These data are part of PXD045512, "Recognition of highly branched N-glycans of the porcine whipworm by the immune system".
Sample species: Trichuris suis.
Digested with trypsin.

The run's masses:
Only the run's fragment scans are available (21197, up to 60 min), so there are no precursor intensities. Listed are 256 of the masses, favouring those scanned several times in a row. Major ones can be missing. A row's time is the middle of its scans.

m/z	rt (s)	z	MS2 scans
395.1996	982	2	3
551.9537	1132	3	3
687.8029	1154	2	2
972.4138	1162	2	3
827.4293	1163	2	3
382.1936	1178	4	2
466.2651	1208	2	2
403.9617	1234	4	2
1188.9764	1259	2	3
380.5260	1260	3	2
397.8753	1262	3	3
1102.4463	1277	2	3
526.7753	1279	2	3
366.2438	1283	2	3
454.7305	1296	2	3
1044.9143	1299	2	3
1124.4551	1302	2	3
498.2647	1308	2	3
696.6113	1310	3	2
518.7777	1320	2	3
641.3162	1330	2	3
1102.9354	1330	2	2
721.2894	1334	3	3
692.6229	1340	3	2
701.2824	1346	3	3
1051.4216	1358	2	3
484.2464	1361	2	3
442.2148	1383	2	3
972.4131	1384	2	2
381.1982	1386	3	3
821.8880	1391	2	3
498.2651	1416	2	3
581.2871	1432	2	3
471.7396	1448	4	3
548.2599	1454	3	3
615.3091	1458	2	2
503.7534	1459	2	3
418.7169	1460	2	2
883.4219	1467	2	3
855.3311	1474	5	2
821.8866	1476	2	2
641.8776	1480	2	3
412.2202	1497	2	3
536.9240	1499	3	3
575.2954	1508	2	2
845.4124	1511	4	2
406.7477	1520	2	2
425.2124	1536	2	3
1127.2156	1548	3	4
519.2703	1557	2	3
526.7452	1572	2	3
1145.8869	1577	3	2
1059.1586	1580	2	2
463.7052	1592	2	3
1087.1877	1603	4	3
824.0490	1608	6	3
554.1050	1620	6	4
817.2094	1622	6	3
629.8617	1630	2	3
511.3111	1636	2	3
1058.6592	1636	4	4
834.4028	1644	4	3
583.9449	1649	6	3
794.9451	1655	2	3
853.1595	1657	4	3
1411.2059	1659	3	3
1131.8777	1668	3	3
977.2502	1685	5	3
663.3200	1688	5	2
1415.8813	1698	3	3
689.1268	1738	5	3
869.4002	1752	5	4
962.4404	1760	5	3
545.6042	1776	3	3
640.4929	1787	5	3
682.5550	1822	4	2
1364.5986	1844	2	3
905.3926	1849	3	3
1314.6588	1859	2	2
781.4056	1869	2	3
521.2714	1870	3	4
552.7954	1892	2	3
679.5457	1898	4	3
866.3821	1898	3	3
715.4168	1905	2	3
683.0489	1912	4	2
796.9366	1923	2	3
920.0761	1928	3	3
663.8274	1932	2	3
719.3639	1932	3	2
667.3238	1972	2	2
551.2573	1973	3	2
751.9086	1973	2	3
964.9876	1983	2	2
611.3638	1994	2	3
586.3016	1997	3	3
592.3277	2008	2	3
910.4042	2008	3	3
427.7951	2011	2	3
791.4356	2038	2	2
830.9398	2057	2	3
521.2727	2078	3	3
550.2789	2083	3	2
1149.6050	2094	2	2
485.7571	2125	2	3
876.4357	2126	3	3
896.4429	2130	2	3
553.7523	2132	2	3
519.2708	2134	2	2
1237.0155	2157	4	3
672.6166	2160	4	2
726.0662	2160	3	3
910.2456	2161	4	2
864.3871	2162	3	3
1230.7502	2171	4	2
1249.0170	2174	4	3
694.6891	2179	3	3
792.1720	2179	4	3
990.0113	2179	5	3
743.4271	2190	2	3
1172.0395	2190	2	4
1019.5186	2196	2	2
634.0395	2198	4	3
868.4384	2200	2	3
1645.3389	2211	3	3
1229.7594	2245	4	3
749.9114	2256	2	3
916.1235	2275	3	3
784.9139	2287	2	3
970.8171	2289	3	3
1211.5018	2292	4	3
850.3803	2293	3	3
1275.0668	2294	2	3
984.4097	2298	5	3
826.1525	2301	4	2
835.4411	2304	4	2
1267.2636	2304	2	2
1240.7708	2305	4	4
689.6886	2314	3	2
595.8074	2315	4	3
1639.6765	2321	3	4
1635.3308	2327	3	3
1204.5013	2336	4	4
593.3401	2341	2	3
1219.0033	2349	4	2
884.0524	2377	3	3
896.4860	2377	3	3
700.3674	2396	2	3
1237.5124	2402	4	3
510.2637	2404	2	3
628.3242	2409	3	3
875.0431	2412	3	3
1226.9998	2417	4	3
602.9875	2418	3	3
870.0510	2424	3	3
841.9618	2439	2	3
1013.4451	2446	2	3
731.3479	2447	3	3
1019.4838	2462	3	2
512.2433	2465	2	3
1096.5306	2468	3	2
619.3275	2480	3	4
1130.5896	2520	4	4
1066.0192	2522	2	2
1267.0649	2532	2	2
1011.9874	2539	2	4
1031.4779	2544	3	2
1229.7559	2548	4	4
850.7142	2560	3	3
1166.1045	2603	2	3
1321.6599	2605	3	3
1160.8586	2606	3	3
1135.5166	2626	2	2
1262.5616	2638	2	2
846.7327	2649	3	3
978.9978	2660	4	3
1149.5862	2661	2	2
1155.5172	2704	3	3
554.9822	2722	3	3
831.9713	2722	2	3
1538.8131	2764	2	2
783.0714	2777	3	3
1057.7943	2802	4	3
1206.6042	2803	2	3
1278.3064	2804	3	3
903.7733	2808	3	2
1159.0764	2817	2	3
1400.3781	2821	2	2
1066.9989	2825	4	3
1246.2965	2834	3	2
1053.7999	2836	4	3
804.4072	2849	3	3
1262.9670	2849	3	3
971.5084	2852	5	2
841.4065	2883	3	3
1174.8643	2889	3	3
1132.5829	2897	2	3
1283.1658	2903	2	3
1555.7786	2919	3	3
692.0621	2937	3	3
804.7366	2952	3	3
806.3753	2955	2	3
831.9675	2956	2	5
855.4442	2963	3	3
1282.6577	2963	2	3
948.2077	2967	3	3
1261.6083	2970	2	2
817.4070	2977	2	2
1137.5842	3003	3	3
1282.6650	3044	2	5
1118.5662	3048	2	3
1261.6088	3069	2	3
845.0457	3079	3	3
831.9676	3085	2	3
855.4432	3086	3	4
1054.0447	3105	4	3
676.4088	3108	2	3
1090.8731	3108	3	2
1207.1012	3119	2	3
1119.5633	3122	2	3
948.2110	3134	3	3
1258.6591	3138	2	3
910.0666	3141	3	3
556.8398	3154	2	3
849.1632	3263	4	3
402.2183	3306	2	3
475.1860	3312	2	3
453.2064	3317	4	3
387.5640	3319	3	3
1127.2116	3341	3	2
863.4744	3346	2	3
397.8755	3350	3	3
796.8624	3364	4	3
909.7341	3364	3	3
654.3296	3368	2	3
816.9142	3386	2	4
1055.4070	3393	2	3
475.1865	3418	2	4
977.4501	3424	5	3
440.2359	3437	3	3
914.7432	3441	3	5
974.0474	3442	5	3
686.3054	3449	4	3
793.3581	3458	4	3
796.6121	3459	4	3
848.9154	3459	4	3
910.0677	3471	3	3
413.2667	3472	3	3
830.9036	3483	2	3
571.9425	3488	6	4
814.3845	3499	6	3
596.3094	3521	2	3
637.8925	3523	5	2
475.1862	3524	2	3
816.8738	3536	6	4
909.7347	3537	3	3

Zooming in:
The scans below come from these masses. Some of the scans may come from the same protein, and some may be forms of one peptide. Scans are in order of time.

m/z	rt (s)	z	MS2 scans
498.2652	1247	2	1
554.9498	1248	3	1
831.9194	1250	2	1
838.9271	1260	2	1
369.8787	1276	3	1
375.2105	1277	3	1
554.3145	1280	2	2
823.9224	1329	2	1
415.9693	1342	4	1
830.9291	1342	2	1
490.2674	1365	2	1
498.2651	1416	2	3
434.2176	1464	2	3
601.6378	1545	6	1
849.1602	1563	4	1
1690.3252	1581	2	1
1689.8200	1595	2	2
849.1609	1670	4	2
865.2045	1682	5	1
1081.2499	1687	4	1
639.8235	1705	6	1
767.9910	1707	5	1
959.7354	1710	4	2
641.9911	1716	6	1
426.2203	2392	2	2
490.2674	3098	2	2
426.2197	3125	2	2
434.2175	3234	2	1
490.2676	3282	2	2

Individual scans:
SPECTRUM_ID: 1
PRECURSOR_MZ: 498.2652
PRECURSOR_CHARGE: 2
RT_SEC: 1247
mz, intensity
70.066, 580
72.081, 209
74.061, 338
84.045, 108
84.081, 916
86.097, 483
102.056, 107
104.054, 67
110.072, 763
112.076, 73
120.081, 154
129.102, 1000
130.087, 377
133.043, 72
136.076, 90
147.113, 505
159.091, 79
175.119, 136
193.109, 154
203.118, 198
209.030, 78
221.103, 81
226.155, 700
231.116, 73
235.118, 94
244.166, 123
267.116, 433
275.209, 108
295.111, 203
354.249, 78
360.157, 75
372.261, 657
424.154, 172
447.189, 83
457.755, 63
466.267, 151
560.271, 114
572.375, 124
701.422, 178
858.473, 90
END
Candidate sequences: {"M(ox)FESIPKK": "99%"}
Labelled peaks:
y1-H2O 129.102
imm. K-NH3 84.081
int(PK) 226.155
y3 372.261
imm. P 70.066
y1 147.113
imm. L/I 86.097
a2 267.116
y1-NH3 130.087
b2 295.111
y6 701.422
b3 424.154
imm. F 120.081
precursor-CH4SO(2+) 466.267
y5 572.375
b5-CH4SO 560.271
imm. E-H2O 84.045
y2 275.209
imm. E 102.056
b4-CH4SO 447.189
y3-H2O 354.249
b3-CH4SO 360.157
imm. M 104.054

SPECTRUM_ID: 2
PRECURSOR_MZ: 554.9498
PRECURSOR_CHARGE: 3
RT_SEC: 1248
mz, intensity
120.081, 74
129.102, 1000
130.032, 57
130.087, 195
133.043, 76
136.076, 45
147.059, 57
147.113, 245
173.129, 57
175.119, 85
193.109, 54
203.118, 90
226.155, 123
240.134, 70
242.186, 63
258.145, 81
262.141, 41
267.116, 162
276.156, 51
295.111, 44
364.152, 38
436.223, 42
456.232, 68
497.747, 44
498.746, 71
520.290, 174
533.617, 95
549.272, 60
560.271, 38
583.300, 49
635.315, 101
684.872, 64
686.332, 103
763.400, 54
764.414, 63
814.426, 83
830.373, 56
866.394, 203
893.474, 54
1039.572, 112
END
Against scan 1, the neutral mass is about 667.31 Da heavier. The peaks in common include that scan's b2 and y1. Shifted by that mass: scan 1's y3 to 1039.572 (y8 here).
Candidate sequences: {"M(ox)FESIPKKHC(cam)IEK": "99%"}
Labelled peaks:
y1-H2O 129.102
y1 147.113
y1-NH3 130.087
y8(2+) 520.290
a2 267.116
y8 1039.572
y5 686.332
precursor-CH4SO(3+) 533.617
y6 814.426
y2-H2O 258.145
imm. C(cam) 133.043
imm. F 120.081
y11(2+) 684.872
y4 549.272
y2 276.156
b2 295.111
b5-CH4SO 560.271
int(FES) 364.152

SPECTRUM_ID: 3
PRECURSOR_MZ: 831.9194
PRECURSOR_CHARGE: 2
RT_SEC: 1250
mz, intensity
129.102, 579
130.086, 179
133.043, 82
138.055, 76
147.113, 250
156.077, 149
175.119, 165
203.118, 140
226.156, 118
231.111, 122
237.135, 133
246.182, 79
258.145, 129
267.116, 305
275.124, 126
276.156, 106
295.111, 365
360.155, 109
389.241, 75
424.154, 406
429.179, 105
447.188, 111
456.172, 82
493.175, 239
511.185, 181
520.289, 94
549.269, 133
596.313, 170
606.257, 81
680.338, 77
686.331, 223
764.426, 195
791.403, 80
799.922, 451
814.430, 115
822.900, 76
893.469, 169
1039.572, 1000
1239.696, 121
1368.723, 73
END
The same neutral mass as scan 2, at another charge and at about the same time. Shared peaks include scan 2's b2, y1, y2, y4, y5, y6, y8 and y8(2+).
Candidate sequences: {"M(ox)FESIPKKHC(cam)IEK": "99%"}
Labelled peaks:
y8 1039.572
y1-H2O 129.102
precursor-CH4SO(2+) 799.922
b3 424.154
b2 295.111
a2 267.116
y1 147.113
b4-H2O 493.175
y5 686.331
int(PKKHC(cam)I) 764.426
b4 511.185
y1-NH3 130.086
y4 549.269
y2-H2O 258.145
b2-CH4SO 231.111
y10 1239.696
int(PK) 226.156
y6 814.430
b4-CH4SO 447.188
b3-CH4SO 360.155
y2 276.156
y8(2+) 520.289
imm. C(cam) 133.043
b5-H2O 606.257
y3 389.241
y11 1368.723

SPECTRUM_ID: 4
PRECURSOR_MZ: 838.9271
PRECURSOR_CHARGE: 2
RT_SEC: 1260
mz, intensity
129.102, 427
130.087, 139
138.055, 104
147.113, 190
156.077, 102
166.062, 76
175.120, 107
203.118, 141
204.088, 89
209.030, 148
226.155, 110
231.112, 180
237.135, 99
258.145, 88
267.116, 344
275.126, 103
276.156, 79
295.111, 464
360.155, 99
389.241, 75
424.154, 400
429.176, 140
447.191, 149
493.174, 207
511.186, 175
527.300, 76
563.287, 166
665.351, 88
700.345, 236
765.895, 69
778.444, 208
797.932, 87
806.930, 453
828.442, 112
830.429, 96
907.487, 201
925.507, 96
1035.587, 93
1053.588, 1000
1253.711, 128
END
Relative to scan 2, the neutral mass is about 14.01 Da heavier. Shared peaks include that scan's b2, y1 and y2. Moved by the same mass, divided by the ion's charge: scan 2's y4 to 563.287, y5 to 700.345, y6 to 828.442, y8 to 1053.588, y8(2+) to 527.300.
Candidate sequences: {"M(ox)FESIPKKHC(pam)IEK": "90%"}
Labelled peaks:
y8 1053.588
b2 295.111
precursor-CH4SO(2+) 806.930
y1-H2O 129.102
b3 424.154
a2 267.116
y5 700.345
int(PKKHC(pam)I) 778.444
b4-H2O 493.174
y1 147.113
b2-CH4SO 231.112
b4 511.186
y4 563.287
b4-CH4SO 447.191
y1-NH3 130.087
y10 1253.711
y6 828.442
int(PK) 226.155
b3-CH4SO 360.155
y8-H2O 1035.587
y2-H2O 258.145
y2 276.156
y8(2+) 527.300
y3 389.241

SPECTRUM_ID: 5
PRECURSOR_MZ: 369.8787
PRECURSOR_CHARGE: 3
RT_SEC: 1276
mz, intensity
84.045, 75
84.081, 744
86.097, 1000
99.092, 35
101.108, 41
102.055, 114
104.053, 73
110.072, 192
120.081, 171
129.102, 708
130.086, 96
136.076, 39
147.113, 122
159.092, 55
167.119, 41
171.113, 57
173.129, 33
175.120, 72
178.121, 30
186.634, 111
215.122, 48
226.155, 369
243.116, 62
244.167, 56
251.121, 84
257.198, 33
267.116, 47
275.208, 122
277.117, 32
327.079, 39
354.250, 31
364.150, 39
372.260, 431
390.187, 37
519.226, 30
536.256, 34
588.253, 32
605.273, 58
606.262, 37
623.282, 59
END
Relative to scan 1, the neutral mass is about 112.10 Da heavier. Shared peaks include scan 1's y1, y2 and y3. Moved by the same mass: that scan's b3 to 536.256 (b4 here).
Candidate sequences: {"KMFESIPKK": "99%"}
Labelled peaks:
imm. L/I 86.097
imm. K-NH3 84.081
y1-H2O 129.102
y3 372.260
int(PK) 226.155
imm. F 120.081
y2 275.208
y1 147.113
imm. E 102.055
y3(2+) 186.634
y1-NH3 130.086
imm. E-H2O 84.045
imm. M 104.053
b2-NH3 243.116
b5 623.282
b5-H2O 605.273
a1 101.108
int(FES) 364.150
b5-NH3 606.262
b3-NH3 390.187
b4 536.256
y2-H2O 257.198
int(FE) 277.117
y3-H2O 354.250
y3-NH3(2+) 178.121
b4-NH3 519.226

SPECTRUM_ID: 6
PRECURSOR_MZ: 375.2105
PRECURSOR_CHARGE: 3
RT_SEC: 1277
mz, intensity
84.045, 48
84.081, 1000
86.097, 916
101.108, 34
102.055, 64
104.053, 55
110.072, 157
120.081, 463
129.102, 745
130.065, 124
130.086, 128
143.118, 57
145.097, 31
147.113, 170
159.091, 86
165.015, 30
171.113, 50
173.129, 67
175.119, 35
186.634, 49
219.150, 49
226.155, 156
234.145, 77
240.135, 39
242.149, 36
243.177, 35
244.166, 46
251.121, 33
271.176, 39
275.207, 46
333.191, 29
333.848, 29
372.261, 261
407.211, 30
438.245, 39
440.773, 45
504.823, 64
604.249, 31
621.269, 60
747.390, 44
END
Against scan 5, the neutral mass is about 16.00 Da heavier. Recurring here: scan 5's y1, y2, y3 and y3(2+).
Candidate sequences: {"KM(ox)FESIPKK": "95%"}
Labelled peaks:
imm. K-NH3 84.081
imm. L/I 86.097
y1-H2O 129.102
imm. F 120.081
y3 372.261
y1 147.113
int(PK) 226.155
y1-NH3 130.086
imm. E 102.055
b5-H2O 621.269
imm. M 104.053
y3(2+) 186.634
imm. E-H2O 84.045
y2 275.207
y4(2+) 243.177
a1 101.108

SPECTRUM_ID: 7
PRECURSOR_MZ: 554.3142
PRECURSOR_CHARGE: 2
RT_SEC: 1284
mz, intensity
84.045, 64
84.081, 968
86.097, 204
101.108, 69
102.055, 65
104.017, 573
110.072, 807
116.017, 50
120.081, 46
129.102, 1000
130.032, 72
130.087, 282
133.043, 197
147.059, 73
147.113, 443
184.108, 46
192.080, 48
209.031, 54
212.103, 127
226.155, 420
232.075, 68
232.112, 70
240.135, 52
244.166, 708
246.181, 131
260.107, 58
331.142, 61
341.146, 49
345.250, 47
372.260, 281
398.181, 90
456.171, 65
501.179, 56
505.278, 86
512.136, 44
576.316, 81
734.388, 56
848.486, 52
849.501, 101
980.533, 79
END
Candidate sequences: {"KMFESIPKK": "85%", "something else": "15%"}
Labelled peaks:
y1-H2O 129.102
imm. K-NH3 84.081
y1 147.113
y1-NH3 130.087
y3 372.260
imm. L/I 86.097
a1 101.108
imm. E 102.055
imm. E-H2O 84.045
y7 848.486
imm. F 120.081

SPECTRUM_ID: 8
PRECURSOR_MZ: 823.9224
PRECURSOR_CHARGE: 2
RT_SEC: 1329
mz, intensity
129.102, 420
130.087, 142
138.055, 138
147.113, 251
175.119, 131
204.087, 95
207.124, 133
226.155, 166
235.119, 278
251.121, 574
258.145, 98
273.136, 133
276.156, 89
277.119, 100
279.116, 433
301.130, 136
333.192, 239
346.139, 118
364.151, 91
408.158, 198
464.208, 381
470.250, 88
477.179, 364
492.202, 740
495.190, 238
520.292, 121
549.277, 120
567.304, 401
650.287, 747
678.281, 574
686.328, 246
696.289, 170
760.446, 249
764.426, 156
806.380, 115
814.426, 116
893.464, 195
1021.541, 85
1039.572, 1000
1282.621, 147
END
Relative to scan 3, the neutral mass is about 15.99 Da lighter. Shared peaks include scan 3's y1, y2, y4, y5, y6, y8 and y8(2+). Moved by the same mass: that scan's b2 to 279.116, b3 to 408.158, b4 to 495.190.
Candidate sequences: {"MFESIPKKHC(cam)IEK": "99%"}
Labelled peaks:
y8 1039.572
a2 251.121
b2 279.116
y1-H2O 129.102
b4-H2O 477.179
y1 147.113
y5 686.328
b4 495.190
b3 408.158
int(PKKHC(cam)I) 764.426
y1-NH3 130.087
y8(2+) 520.292
y4 549.277
int(FES-H2O) 346.139
y6 814.426
y2-H2O 258.145
int(FES) 364.151
y2 276.156

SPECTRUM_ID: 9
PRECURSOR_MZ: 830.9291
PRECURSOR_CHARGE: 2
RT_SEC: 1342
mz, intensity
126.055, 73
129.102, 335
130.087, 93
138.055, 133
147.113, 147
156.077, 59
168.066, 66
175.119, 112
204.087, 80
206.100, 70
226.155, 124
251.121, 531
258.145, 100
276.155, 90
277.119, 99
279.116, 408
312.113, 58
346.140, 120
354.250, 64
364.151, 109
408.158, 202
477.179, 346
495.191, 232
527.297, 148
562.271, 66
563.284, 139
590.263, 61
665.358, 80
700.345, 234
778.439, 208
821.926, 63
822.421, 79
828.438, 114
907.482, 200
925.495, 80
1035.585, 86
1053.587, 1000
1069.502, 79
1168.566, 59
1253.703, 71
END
Against scan 8, this peptide measures about 14.01 Da heavier. Shared peaks include that scan's b2, b3, b4, y1 and y2. Shifted by that mass, divided by the ion's charge: that scan's y4 to 563.284, y5 to 700.345, y6 to 828.438, y8 to 1053.587, y8(2+) to 527.297.
Candidate sequences: {"MFESIPKKHC(pam)IEK": "75%", "something else": "25%"}
Labelled peaks:
y8 1053.587
a2 251.121
b2 279.116
b4-H2O 477.179
y1-H2O 129.102
y5 700.345
b4 495.191
int(PKKHC(pam)I) 778.439
b3 408.158
y8(2+) 527.297
y1 147.113
y4 563.284
int(PK) 226.155
int(FES-H2O) 346.140
y6 828.438
int(FES) 364.151
y2-H2O 258.145
int(FE) 277.119
y1-NH3 130.087
y2 276.155
y8-H2O 1035.585
int(PKKHC(pam)) 665.358
precursor-NH3(2+) 822.421
y10 1253.703
int(PKK) 354.250
precursor-H2O(2+) 821.926
b5-H2O 590.263
int(HC(pam)) 312.113

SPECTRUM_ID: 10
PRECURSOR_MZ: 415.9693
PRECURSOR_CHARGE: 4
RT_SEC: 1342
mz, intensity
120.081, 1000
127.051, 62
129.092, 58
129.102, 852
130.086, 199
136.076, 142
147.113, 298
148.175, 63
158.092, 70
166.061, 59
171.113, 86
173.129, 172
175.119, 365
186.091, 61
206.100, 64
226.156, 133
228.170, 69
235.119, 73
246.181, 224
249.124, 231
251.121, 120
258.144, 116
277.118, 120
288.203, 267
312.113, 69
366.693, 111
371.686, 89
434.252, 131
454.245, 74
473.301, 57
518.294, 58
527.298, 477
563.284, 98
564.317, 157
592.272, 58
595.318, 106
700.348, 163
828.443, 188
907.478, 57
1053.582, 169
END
Candidate sequences: {"MFESIPKKHC(pam)IEK": "40%", "something else": "60%"}
Labelled peaks:
imm. F 120.081
y1-H2O 129.102
y8(2+) 527.298
y1 147.113
int(FE-CO) 249.124
y1-NH3 130.086
y6 828.443
y8 1053.582
y5 700.348
int(PK) 226.156
int(FE) 277.118
a2 251.121
y2-H2O 258.144
y4 563.284
int(HC(pam)) 312.113
y8-H2O(2+) 518.294

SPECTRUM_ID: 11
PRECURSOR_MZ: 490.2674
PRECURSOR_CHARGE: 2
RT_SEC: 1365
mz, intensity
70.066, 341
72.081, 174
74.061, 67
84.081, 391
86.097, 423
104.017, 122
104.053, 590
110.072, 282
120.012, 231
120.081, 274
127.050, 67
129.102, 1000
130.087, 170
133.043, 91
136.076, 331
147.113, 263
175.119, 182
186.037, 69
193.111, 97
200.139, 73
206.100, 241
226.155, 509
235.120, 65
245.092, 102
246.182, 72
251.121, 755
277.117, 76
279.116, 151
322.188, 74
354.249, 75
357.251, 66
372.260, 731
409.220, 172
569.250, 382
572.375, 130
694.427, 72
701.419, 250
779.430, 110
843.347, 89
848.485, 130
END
Relative to scan 1, this peptide measures about 16.00 Da lighter. The peaks in common include that scan's y1, y3, y5 and y6. Shifted by that mass: that scan's b2 to 279.116.
Candidate sequences: {"MFESIPKK": "99%"}
Labelled peaks:
y1-H2O 129.102
a2 251.121
y3 372.260
imm. M 104.053
int(PK) 226.155
imm. L/I 86.097
imm. K-NH3 84.081
imm. P 70.066
imm. F 120.081
y1 147.113
y6 701.419
y1-NH3 130.087
b2 279.116
y7 848.485
y5 572.375
int(FE) 277.117
y3-H2O 354.249

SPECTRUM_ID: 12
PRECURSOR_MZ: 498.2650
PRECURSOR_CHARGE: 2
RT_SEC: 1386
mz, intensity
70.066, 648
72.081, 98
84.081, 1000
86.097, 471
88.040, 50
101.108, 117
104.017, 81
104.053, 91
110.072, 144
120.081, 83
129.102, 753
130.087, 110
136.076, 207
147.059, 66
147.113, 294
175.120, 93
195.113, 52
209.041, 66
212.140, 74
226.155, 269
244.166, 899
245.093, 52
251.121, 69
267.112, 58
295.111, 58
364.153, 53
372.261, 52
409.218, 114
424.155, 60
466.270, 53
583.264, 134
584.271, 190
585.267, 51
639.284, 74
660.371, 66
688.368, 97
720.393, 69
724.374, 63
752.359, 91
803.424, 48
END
Candidate sequences: {"KM(ox)FESIPK": "98%"}
Labelled peaks:
imm. K-NH3 84.081
y2 244.166
y1-H2O 129.102
imm. P 70.066
imm. L/I 86.097
y1 147.113
y2-H2O 226.155
a1 101.108
y1-NH3 130.087
b6-CH4SO 688.368
imm. M 104.053
b6 752.359
imm. F 120.081
b5 639.284
b2-CH4SO 212.140
y6 720.393
a6 724.374
int(M(ox)FE) 424.155
int(M(ox)F) 295.111
int(FES) 364.153
precursor-CH4SO(2+) 466.270
y7-CH4SO 803.424

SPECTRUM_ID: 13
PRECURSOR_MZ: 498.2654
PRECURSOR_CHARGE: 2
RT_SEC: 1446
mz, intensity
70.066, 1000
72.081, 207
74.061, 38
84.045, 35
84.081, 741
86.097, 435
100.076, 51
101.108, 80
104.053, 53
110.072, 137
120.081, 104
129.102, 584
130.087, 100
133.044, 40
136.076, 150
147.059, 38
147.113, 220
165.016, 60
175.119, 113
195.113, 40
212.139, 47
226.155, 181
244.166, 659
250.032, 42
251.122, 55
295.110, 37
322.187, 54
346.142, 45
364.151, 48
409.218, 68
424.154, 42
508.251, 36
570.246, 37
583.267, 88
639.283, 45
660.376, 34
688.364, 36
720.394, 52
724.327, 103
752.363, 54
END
The same precursor as scan 12. Recurring here: scan 12's b5, b6, y1, y2 and y6.
Candidate sequences: {"KM(ox)FESIPK": "99%"}
Labelled peaks:
imm. P 70.066
imm. K-NH3 84.081
y2 244.166
y1-H2O 129.102
imm. L/I 86.097
y1 147.113
y2-H2O 226.155
imm. F 120.081
y1-NH3 130.087
a1 101.108
b6 752.363
imm. M 104.053
y6 720.394
int(FES) 364.151
b2-CH4SO 212.139
int(FES-H2O) 346.142
b5 639.283
int(M(ox)FE) 424.154
int(M(ox)F) 295.110
b6-CH4SO 688.364
imm. E-H2O 84.045

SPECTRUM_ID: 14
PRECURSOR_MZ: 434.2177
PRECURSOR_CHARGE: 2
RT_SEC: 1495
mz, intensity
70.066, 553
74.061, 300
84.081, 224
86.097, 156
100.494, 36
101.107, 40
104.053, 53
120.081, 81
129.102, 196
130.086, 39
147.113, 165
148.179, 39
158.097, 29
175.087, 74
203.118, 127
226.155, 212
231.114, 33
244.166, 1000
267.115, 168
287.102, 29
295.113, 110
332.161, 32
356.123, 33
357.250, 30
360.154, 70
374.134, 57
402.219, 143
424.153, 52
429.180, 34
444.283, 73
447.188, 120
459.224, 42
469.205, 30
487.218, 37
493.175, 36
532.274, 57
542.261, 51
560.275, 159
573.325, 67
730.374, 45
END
Against scan 1, the neutral mass is about 128.10 Da lighter. The peaks in common include scan 1's b2, b3 and y1. Shifted by that mass: scan 1's y3 to 244.166 (y2 here), y5 to 444.283 (y4 here), y6 to 573.325 (y5 here).
Candidate sequences: {"M(ox)FESIPK": "99%"}
Labelled peaks:
y2 244.166
imm. P 70.066
imm. K-NH3 84.081
y2-H2O 226.155
y1-H2O 129.102
a2 267.115
y1 147.113
b5-CH4SO 560.275
imm. L/I 86.097
precursor-CH4SO(2+) 402.219
b4-CH4SO 447.188
b2 295.113
imm. F 120.081
y4 444.283
b3-CH4SO 360.154
y5 573.325
imm. M 104.053
b3 424.153
imm. K 101.107
y1-NH3 130.086
b4-H2O 493.175
b2-CH4SO 231.114
y3 357.250

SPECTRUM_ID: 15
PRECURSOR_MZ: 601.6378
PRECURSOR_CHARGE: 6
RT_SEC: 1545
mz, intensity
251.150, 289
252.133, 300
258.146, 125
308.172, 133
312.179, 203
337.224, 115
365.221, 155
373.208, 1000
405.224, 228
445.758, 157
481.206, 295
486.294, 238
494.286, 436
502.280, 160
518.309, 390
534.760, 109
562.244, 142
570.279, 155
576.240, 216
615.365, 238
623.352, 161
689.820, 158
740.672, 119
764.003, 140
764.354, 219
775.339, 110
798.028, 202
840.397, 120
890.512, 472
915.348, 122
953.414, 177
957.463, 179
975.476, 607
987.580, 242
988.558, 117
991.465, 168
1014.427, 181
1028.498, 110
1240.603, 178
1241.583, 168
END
Candidate sequences: {"VKHVEDHC(cam)HVHPDADGYRPPVATPPGIHIPEK": "60%", "something else": "40%"}
Labelled peaks:
y3 373.208
y8 890.512
y9(2+) 494.286
int(PGIHI) 518.309
int(PPG) 252.133
int(HVED) 481.206
y4 486.294
int(PPGIHI) 615.365
int(PGIH) 405.224
y5(2+) 312.179
b10 1241.583
y5 623.352
int(PPGIH) 502.280
b11(2+) 689.820
y8(2+) 445.758
int(PPVA) 365.221
int(GIH) 308.172
y2-H2O 258.146

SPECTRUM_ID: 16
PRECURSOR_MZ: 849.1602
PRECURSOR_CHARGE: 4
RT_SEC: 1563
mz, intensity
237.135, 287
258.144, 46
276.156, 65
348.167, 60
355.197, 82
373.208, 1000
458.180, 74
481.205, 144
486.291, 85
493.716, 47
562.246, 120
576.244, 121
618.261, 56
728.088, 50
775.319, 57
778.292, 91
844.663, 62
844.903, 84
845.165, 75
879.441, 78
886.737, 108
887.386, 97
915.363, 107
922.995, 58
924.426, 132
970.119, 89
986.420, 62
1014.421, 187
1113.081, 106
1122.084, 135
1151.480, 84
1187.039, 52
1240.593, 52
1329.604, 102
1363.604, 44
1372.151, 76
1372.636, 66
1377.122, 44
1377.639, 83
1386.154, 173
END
Candidate sequences: {"HVEDHC(cam)HVHPDADGYRPPVATPP(ox)GIHIPEK": "30%", "something else": "70%"}
Labelled peaks:
y3 373.208
b2 237.135
b8 1014.421
b25(2+) 1386.154
b4 481.205
y21(2+) 1122.084
b25(3+) 924.426
b9(2+) 576.244
b24(3+) 886.737
b7 915.363
y21-H2O(2+) 1113.081
b24(2+) 1329.604
b6 778.292
b26(3+) 970.119
y4 486.291
b9 1151.480
precursor-NH3(4+) 844.903
b25-NH3(2+) 1377.639
y3-H2O 355.197
b7(2+) 458.180
y2 276.156
precursor-H2O(4+) 844.663
b3-H2O 348.167
y17(2+) 922.995
b13(2+) 775.319
b5 618.261
b21-H2O(2+) 1187.039
y2-H2O 258.144
b25-H2O(2+) 1377.122

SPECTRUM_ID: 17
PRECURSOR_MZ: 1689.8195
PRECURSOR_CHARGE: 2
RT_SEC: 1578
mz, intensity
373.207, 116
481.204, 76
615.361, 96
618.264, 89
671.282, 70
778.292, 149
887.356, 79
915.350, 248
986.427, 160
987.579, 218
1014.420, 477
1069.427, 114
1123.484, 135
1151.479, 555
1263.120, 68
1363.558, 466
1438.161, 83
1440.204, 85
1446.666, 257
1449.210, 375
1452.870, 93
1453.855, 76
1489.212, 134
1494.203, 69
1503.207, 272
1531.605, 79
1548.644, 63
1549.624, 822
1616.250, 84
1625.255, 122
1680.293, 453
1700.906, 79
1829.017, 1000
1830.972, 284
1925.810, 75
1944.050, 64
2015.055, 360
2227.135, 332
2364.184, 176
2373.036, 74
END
Candidate sequences: {"HVEDHC(cam)HVHPDADGYRPPVATPPGIHIPEK via the M+1 peak": "90%"}
Labelled peaks:
y17 1829.017
b13 1549.624
b9 1151.479
b8 1014.420
b11 1363.558
precursor-H2O(2+) 1680.293
y26(2+) 1449.210
y19 2015.055
y21 2227.135
b27(2+) 1503.207
b26(2+) 1446.666
b7 915.350
y9 987.579
y22 2364.184
a8 986.427
b6 778.292
a9 1123.484
y3 373.207
int(PPGIHI) 615.361
b5 618.264
y26-H2O(2+) 1440.204
b29(2+) 1616.250
b26-NH3(2+) 1438.161
b13-H2O 1531.605
a7 887.356
b4 481.204
b16 1925.810
b21-H2O 2373.036
b27-H2O(2+) 1494.203
y18 1944.050

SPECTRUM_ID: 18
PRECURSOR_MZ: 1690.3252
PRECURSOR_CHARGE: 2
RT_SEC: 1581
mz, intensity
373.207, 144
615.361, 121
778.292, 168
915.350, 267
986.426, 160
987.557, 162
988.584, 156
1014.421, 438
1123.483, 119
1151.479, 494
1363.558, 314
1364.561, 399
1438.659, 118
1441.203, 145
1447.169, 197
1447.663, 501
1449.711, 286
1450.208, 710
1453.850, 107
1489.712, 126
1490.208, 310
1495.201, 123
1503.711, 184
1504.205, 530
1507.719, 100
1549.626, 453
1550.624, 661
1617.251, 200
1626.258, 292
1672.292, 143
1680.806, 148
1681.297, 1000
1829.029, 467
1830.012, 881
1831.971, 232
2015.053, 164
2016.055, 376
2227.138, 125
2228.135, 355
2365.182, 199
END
Candidate sequences: {"HVEDHC(cam)HVHPDADGYRPPVATPPGIHIPEK via the M+2 peak": "90%"}
Labelled peaks:
precursor-NH3(2+) M+1 1681.297
b13 M+1 1550.624
b9 1151.479
b13 1549.626
b8 1014.421
b11 M+1 1364.561
y19 M+1 2016.055
y21 M+1 2228.135
b11 1363.558
b7 915.350
b6 778.292
y19 2015.053
y9 987.557
a8 986.426
precursor-NH3(2+) 1680.806
y3 373.207
y21 2227.138
int(PPGIHI) 615.361
a9 1123.483

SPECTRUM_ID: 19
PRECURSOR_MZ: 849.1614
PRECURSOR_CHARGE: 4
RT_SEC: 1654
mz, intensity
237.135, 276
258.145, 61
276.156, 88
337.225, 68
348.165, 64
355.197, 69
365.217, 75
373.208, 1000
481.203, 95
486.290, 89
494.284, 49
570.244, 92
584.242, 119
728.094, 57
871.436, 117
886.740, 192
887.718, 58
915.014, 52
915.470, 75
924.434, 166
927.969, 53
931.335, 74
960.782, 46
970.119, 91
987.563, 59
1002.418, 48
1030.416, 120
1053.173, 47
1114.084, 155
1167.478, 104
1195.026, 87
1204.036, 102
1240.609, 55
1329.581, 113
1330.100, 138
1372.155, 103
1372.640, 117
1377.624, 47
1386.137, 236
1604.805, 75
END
Candidate sequences: {"HVEDHC(cam)H(ox)VHPDADGYRPPVATPPGIHIPEK": "20%", "HVEDH(ox)C(cam)HVHPDADGYRPPVATPPGIHIPEK": "20%", "something else": "60%"}
Labelled peaks for the leading candidate:
y3 373.208
b2 237.135
b25(2+) 1386.137
b24(3+) 886.740
b25(3+) 924.434
y21(2+) 1114.084
b8 1030.416
b9(2+) 584.242
b24(2+) 1329.581
b9 1167.478
b21(2+) 1204.036
b4 481.203
b26(3+) 970.119
y4 486.290
y2 276.156
b21-H2O(2+) 1195.026
int(PPVA) 365.217
b7 931.335
y3-H2O 355.197
b3-H2O 348.165
y2-H2O 258.145
y9 987.563
y17(2+) 915.014
y9(2+) 494.284
a8 1002.418
b25-NH3(2+) 1377.624
y28(3+) 1053.173

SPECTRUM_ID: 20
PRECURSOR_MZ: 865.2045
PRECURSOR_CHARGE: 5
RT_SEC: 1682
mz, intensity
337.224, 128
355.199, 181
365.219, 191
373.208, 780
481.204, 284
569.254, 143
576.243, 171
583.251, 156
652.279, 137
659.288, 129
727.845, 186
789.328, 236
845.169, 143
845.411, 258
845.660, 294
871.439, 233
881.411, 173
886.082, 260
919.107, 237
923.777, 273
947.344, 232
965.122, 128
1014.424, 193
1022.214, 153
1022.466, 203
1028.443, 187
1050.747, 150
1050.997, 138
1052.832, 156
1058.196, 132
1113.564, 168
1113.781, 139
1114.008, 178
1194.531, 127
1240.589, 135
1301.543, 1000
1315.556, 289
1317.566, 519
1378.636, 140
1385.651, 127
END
Candidate sequences: {"HVEDHC(cam)HVHPDADGYRPPVATPPGIHIPEK(me)C(cam)GYC(cam)SFR": "25%", "HVEDHC(cam)HVHPDADGYRPPVATPPGIHIPE(me)KC(cam)GYC(cam)SFR": "15%", "something else": "60%"}
Labelled peaks for the leading candidate:
y10 1317.566
b4 481.204
b25(3+) 919.107
y6 789.328
b8 1014.424
int(PPVA) 365.219
b24(3+) 881.411
b9(2+) 576.243
y4 569.254
y10(2+) 659.288

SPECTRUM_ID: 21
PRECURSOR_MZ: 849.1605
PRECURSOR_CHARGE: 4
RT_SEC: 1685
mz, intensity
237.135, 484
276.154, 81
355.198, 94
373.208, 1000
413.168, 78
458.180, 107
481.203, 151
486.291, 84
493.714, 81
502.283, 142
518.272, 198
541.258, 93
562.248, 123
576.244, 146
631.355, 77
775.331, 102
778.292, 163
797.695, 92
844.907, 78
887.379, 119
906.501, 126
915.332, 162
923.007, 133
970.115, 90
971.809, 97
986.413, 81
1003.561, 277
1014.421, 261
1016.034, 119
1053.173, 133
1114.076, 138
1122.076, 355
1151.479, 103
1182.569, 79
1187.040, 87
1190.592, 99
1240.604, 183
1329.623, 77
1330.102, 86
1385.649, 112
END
Candidate sequences: {"HVEDHC(cam)HVHPDADGYRPPVATPP(ox)GIHIPEK": "35%", "something else": "65%"}
Labelled peaks:
y3 373.208
b2 237.135
y21(2+) 1122.076
y9 1003.561
b8 1014.421
int(PP(ox)GIH) 518.272
b6 778.292
b4 481.203
b9(2+) 576.244
y9(2+) 502.283
y17(2+) 923.007
y28(3+) 1053.173
y8 906.501
y19(2+) 1016.034
b7(2+) 458.180
b9 1151.479
y22(2+) 1190.592
y26(3+) 971.809
y3-H2O 355.198
b21(3+) 797.695
b26(3+) 970.115
b21-H2O(2+) 1187.040
y4 486.291
y2 276.154
precursor-NH3(4+) 844.907
int(PP(ox)GIHI) 631.355

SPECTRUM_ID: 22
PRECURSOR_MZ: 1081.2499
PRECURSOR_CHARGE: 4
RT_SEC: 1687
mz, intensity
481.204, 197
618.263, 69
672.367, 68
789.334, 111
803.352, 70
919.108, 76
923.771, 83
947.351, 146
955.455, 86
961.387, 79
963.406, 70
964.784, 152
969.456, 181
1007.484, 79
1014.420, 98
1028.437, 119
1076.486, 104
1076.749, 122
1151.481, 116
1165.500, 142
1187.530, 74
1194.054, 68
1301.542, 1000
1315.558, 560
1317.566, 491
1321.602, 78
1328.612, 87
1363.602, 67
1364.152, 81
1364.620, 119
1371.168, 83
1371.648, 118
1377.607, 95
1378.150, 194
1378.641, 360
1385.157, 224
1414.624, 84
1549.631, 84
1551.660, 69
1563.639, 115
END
Candidate sequences: {"HVEDHC(cam)HVHPDADGYRPPVATPPGIHIPEK(me)C(cam)GYC(cam)SFR": "20%", "HVEDHC(cam)HVHPDADGYRPPVATPPGIHIPE(me)KC(cam)GYC(cam)SFR": "15%", "something else": "65%"}
Labelled peaks for the leading candidate:
y10 1317.566
b25(2+) M+1 1378.641
b4 481.204
b25(2+) 1378.150
b26(3+) 964.784
precursor-H2O(4+) 1076.749
b9 1151.481
y6 789.334
b8 1014.420
b13 1549.631
b24(2+) 1321.602
b21-NH3(2+) 1187.530
b16(2+) 963.406
b5 618.263

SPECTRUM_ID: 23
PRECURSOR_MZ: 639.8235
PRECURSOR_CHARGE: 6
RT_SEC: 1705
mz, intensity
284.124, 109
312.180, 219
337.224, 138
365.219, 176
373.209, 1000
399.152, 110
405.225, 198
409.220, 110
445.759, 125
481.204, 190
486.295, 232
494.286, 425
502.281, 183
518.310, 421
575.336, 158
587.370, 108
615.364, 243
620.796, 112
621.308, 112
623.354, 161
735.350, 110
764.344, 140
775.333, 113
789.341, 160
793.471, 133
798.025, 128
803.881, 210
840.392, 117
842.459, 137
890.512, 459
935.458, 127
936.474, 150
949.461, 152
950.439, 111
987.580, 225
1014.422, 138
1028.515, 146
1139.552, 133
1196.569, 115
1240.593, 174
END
Candidate sequences: {"DLVKHVEDHC(cam)HVHPDADGYRPPVATPPGIHIPEK via the M+1 peak": "90%"}
Labelled peaks:
y3 373.209
y8 890.512
y9(2+) 494.286
int(PGIHI) 518.310
int(PPGIHI) 615.364
y4 486.295
y5(2+) 312.180
b13(2+) 803.881
int(PGIH) 405.225
int(HVED) 481.204
int(PPGIH) 502.281
int(PPVA) 365.219
y5 623.354
b5-H2O 575.336
b25(3+) 949.461
b8 936.474
y8(2+) 445.759
b12(2+) 735.350
int(PDAD) 399.152
int(PDA) 284.124

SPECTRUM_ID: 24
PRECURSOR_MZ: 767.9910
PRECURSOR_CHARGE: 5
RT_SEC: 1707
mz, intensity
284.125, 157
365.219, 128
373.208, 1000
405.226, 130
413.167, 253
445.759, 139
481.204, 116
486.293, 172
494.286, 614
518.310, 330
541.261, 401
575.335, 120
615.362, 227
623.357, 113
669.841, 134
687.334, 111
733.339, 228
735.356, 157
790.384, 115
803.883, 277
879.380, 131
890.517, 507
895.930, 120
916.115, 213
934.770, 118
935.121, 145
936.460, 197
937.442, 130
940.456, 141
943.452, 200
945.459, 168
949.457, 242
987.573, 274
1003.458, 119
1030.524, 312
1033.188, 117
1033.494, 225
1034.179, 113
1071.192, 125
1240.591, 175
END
Candidate sequences: {"DLVKHVEDHC(cam)HVHPDADGYRPPVATPPGIHIPEK via the M+3 peak": "60%", "something else": "40%"}
Labelled peaks:
y3 373.208
y9(2+) 494.286
y8 890.517
int(PGIHI) 518.310
b13(2+) 803.883
y9 987.573
b25(3+) 949.457
int(PPGIHI) 615.362
y4 486.293
b12(2+) 735.356
int(PDA) 284.125
y8(2+) 445.759
int(PGIH) 405.226
int(PPVA) 365.219
b5-H2O 575.335
int(HVED) 481.204
y5 623.357

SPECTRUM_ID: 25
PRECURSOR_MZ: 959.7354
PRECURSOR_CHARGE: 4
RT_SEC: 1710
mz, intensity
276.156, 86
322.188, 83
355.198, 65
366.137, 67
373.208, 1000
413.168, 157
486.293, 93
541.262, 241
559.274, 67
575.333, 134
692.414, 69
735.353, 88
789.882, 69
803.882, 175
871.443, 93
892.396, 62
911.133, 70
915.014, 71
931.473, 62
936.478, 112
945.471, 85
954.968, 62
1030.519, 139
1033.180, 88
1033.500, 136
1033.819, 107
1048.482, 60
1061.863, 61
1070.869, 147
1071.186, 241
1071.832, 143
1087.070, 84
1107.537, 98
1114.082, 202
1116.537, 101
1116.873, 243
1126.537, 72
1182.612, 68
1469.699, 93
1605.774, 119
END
Candidate sequences: {"DLVKHVEDHC(cam)HVHPDADGYRPPVATPPGIHIPEK via the M+3 peak": "90%"}
Labelled peaks:
y3 373.208
b30(3+) M+1 1116.873
y21(2+) 1114.082
b13(2+) 803.882
b29(3+) 1070.869
b5-H2O 575.333
b29(2+) 1605.774
b8 936.478
b30(3+) 1116.537
b12 1469.699
y4 486.293
b12(2+) 735.353
y2 276.156
y30(3+) 1126.537
y17(2+) 915.014
b6 692.414
y22(2+) 1182.612
y3-H2O 355.198

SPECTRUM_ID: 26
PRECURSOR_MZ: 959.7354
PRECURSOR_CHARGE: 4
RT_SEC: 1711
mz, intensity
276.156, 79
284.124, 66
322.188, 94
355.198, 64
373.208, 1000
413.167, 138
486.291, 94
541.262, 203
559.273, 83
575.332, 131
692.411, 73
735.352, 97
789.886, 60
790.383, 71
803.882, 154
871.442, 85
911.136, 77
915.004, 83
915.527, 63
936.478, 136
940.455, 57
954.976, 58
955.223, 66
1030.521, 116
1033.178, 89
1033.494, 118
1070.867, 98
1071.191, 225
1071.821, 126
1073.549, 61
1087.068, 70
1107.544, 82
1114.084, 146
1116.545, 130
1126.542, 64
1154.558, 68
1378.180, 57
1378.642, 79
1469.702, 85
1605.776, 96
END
Candidate sequences: {"DLVKHVEDHC(cam)HVHPDADGYRPPVATPPGIHIPEK via the M+3 peak": "90%"}
Labelled peaks:
y3 373.208
b13(2+) 803.882
y21(2+) 1114.084
b8 936.478
b5-H2O 575.332
b30(3+) 1116.545
b29(3+) 1070.867
b12(2+) 735.352
b29(2+) 1605.776
y4 486.291
b28(3+) 1033.178
b12 1469.702
y17(2+) 915.004
y2 276.156
b6 692.411
int(PDA) 284.124
y3-H2O 355.198
y30(3+) 1126.542
b9 1073.549

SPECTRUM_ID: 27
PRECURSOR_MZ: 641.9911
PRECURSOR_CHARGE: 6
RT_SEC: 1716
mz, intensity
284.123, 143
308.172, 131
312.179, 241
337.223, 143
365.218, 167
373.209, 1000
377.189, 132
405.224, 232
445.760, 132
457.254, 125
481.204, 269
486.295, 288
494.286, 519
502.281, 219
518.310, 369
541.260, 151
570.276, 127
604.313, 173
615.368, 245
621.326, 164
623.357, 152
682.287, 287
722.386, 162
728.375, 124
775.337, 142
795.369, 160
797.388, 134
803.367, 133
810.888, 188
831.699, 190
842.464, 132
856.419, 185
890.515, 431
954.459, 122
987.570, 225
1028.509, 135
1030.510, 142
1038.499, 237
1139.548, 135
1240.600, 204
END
Candidate sequences: {"DLVKHVEDHC(pam)HVHPDADGYRPPVATPPGIHIPEK": "30%", "something else": "70%"}
Labelled peaks:
y3 373.209
y9(2+) 494.286
y8 890.515
int(PGIHI) 518.310
y4 486.295
int(HVED) 481.204
y5(2+) 312.179
int(PGIH) 405.224
y9 987.570
int(PPGIH) 502.281
b13(2+) 810.888
int(PPVA) 365.218
y5 623.357
int(PDA) 284.123
y8(2+) 445.760
int(GIH) 308.172

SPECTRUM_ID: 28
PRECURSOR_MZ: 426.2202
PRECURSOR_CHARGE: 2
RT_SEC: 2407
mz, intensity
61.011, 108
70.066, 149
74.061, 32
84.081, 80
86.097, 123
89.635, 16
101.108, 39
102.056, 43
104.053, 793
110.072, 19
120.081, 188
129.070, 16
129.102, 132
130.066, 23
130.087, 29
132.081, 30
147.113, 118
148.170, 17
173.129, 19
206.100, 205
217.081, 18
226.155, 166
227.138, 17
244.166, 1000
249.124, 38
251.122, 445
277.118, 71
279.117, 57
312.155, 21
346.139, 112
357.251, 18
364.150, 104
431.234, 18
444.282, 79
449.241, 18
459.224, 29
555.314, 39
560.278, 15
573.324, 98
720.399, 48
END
Compared with scan 14, the neutral mass is about 16.00 Da lighter. Recurring here: that scan's y1, y2, y3, y4 and y5. Shifted by that mass: that scan's b2 to 279.117.
Candidate sequences: {"MFESIPK": "99%"}
Labelled peaks:
y2 244.166
imm. M 104.053
a2 251.122
imm. F 120.081
y2-H2O 226.155
imm. P 70.066
y1-H2O 129.102
imm. L/I 86.097
y1 147.113
int(FES-H2O) 346.139
int(FES) 364.150
y5 573.324
imm. K-NH3 84.081
y4 444.282
int(FE) 277.118
b2 279.117
y6 720.399
imm. E 102.056
imm. K 101.108
y5-H2O 555.314
int(FE-CO) 249.124
y1-NH3 130.087
int(ES) 217.081
y3 357.251
y2-NH3 227.138

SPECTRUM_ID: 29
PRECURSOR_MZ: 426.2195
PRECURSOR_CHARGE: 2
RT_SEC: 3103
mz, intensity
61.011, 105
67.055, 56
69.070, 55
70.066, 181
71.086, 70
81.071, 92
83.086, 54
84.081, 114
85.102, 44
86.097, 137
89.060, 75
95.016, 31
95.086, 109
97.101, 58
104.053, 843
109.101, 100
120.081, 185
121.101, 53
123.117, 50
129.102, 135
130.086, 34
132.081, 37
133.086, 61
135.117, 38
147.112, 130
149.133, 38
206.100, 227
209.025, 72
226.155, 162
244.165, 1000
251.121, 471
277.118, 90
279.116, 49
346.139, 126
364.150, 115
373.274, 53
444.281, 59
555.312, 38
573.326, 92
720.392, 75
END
The same precursor as scan 28, but 12 min later. Recurring here: that scan's b2, y1, y2, y4, y5 and y6.
Candidate sequences: {"MFESIPK": "99%"}
Labelled peaks:
y2 244.165
imm. M 104.053
a2 251.121
imm. F 120.081
imm. P 70.066
y2-H2O 226.155
imm. L/I 86.097
y1-H2O 129.102
y1 147.112
int(FES-H2O) 346.139
int(FES) 364.150
imm. K-NH3 84.081
y5 573.326
int(FE) 277.118
y6 720.392
y4 444.281
b2 279.116
y5-H2O 555.312
y1-NH3 130.086

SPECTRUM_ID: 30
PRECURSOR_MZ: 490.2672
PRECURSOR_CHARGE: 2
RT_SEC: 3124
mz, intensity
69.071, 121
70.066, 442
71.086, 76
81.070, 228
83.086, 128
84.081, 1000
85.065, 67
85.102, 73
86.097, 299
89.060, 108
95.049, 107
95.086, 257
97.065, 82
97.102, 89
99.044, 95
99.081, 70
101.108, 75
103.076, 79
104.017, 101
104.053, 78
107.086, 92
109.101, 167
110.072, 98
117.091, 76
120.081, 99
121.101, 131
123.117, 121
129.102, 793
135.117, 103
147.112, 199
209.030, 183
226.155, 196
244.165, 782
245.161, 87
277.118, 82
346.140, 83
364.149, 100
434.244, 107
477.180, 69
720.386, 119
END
Against scan 12, the neutral mass is about 16.00 Da lighter. Shared peaks include scan 12's y1, y2 and y6.
Candidate sequences: {"KMFESIPK": "90%"}
Labelled peaks:
imm. K-NH3 84.081
y1-H2O 129.102
y2 244.165
imm. P 70.066
imm. L/I 86.097
y1 147.112
y2-H2O 226.155
y6 720.386
int(FES) 364.149
imm. F 120.081
int(FES-H2O) 346.140
imm. M 104.053
a1 101.108

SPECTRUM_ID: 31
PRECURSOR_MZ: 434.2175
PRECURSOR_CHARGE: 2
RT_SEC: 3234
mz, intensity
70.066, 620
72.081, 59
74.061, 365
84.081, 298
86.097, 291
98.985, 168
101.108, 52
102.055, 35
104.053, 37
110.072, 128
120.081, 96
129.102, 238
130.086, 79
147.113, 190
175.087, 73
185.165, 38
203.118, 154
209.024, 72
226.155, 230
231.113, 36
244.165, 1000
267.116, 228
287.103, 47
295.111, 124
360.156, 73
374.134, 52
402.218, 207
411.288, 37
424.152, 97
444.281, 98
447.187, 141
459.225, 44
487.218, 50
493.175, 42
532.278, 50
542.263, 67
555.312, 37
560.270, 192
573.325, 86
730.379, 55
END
The same precursor as scan 14, but 29 min later. Recurring here: that scan's b2, b3, y1, y2, y4 and y5.
Candidate sequences: {"M(ox)FESIPK": "99%"}
Labelled peaks:
y2 244.165
imm. P 70.066
imm. K-NH3 84.081
imm. L/I 86.097
y1-H2O 129.102
y2-H2O 226.155
a2 267.116
precursor-CH4SO(2+) 402.218
b5-CH4SO 560.270
y1 147.113
b4-CH4SO 447.187
b2 295.111
y4 444.281
b3 424.152
imm. F 120.081
y5 573.325
y1-NH3 130.086
b3-CH4SO 360.156
imm. K 101.108
b4-H2O 493.175
imm. M 104.053
y5-H2O 555.312
b2-CH4SO 231.113
imm. E 102.055

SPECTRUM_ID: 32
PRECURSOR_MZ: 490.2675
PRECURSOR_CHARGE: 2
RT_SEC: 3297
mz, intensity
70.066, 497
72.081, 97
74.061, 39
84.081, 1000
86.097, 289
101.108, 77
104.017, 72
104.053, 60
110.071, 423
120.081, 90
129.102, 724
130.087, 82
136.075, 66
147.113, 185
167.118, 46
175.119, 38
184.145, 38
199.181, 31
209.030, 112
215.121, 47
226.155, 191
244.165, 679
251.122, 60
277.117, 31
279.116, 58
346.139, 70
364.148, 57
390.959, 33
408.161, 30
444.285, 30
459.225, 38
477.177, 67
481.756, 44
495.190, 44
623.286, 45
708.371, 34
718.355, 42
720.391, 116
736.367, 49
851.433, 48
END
Same precursor as scan 30, but 3 min later. Shared peaks include scan 30's y1, y2 and y6.
Candidate sequences: {"KMFESIPK": "99%"}
Labelled peaks:
imm. K-NH3 84.081
y1-H2O 129.102
y2 244.165
imm. P 70.066
imm. L/I 86.097
y2-H2O 226.155
y1 147.113
y6 720.391
imm. F 120.081
y1-NH3 130.087
a1 101.108
int(FES-H2O) 346.139
int(MF-CO) 251.122
imm. M 104.053
int(MF) 279.116
int(FES) 364.148
b6 736.367
y7 851.433
b5 623.286
precursor-NH3(2+) 481.756
int(MFES) 495.190
b6-H2O 718.355
a6 708.371
int(FE) 277.117
y4 444.285
int(MFE) 408.161

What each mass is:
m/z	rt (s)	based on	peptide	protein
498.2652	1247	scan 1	M(ox)FESIPKK	Uncharacterized protein (A0A085N0C9)
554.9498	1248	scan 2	M(ox)FESIPKKHC(cam)IEK	Uncharacterized protein (A0A085N0C9)
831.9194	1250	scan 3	M(ox)FESIPKKHC(cam)IEK	Uncharacterized protein (A0A085N0C9)
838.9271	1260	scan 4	M(ox)FESIPKKHC(pam)IEK	Uncharacterized protein (A0A085N0C9)
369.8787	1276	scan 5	KMFESIPKK	Uncharacterized protein (A0A085N0C9)
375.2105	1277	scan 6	KM(ox)FESIPKK	Uncharacterized protein (A0A085N0C9)
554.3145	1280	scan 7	KMFESIPKK	Uncharacterized protein (A0A085N0C9)
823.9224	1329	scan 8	MFESIPKKHC(cam)IEK	Uncharacterized protein (A0A085N0C9)
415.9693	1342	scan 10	MFESIPKKHC(pam)IEK (only a guess)	Uncharacterized protein (A0A085N0C9), if the peptide is right
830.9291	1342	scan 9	MFESIPKKHC(pam)IEK (uncertain)	Uncharacterized protein (A0A085N0C9), if the peptide is right
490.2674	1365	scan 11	MFESIPKK	Uncharacterized protein (A0A085N0C9)
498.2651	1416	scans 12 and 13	KM(ox)FESIPK	Uncharacterized protein (A0A085N0C9)
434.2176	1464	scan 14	M(ox)FESIPK	Uncharacterized protein (A0A085N0C9)
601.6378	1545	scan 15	VKHVEDHC(cam)HVHPDADGYRPPVATPPGIHIPEK (uncertain)	Uncharacterized protein (A0A085N0C9), if the peptide is right
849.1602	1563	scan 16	HVEDHC(cam)HVHPDADGYRPPVATPP(ox)GIHIPEK (only a guess)	Uncharacterized protein (A0A085N0C9), if the peptide is right
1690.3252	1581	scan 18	HVEDHC(cam)HVHPDADGYRPPVATPPGIHIPEK via the M+2 peak	Uncharacterized protein (A0A085N0C9)
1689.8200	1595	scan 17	HVEDHC(cam)HVHPDADGYRPPVATPPGIHIPEK via the M+1 peak	Uncharacterized protein (A0A085N0C9)
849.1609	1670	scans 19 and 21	HVEDHC(cam)HVHPDADGYRPPVATPP(ox)GIHIPEK (only a guess)	Uncharacterized protein (A0A085N0C9), if the peptide is right
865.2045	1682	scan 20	HVEDHC(cam)HVHPDADGYRPPVATPPGIHIPEK(me)C(cam)GYC(cam)SFR (only a guess)	Uncharacterized protein (A0A085N0C9), if the peptide is right
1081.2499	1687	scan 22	HVEDHC(cam)HVHPDADGYRPPVATPPGIHIPEK(me)C(cam)GYC(cam)SFR (only a guess)	Uncharacterized protein (A0A085N0C9), if the peptide is right
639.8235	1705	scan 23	DLVKHVEDHC(cam)HVHPDADGYRPPVATPPGIHIPEK via the M+1 peak	Uncharacterized protein (A0A085N0C9)
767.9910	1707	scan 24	DLVKHVEDHC(cam)HVHPDADGYRPPVATPPGIHIPEK via the M+3 peak (uncertain)	Uncharacterized protein (A0A085N0C9), if the peptide is right
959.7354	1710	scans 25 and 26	DLVKHVEDHC(cam)HVHPDADGYRPPVATPPGIHIPEK via the M+3 peak	Uncharacterized protein (A0A085N0C9)
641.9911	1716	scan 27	DLVKHVEDHC(pam)HVHPDADGYRPPVATPPGIHIPEK (only a guess)	Uncharacterized protein (A0A085N0C9), if the peptide is right
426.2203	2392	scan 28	MFESIPK	Uncharacterized protein (A0A085N0C9)
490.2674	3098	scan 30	KMFESIPK	Uncharacterized protein (A0A085N0C9)
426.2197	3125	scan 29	MFESIPK	Uncharacterized protein (A0A085N0C9)
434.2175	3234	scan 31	M(ox)FESIPK	Uncharacterized protein (A0A085N0C9)
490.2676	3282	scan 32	KMFESIPK	Uncharacterized protein (A0A085N0C9)

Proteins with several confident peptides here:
- Scans 1, 2, 3, 4, 5, 6, 7, 8, 11, 12, 13, 14, 17, 18, 23, 25, 26, 28, 29, 30, 31 and 32: 7 peptides of Uncharacterized protein (M514_10152, A0A085N0C9). These scans cover residues 152-165 and 212-245 of its 408 residues. Scans 9, 10, 15, 16, 19, 20, 21, 22, 24 and 27 may belong here too.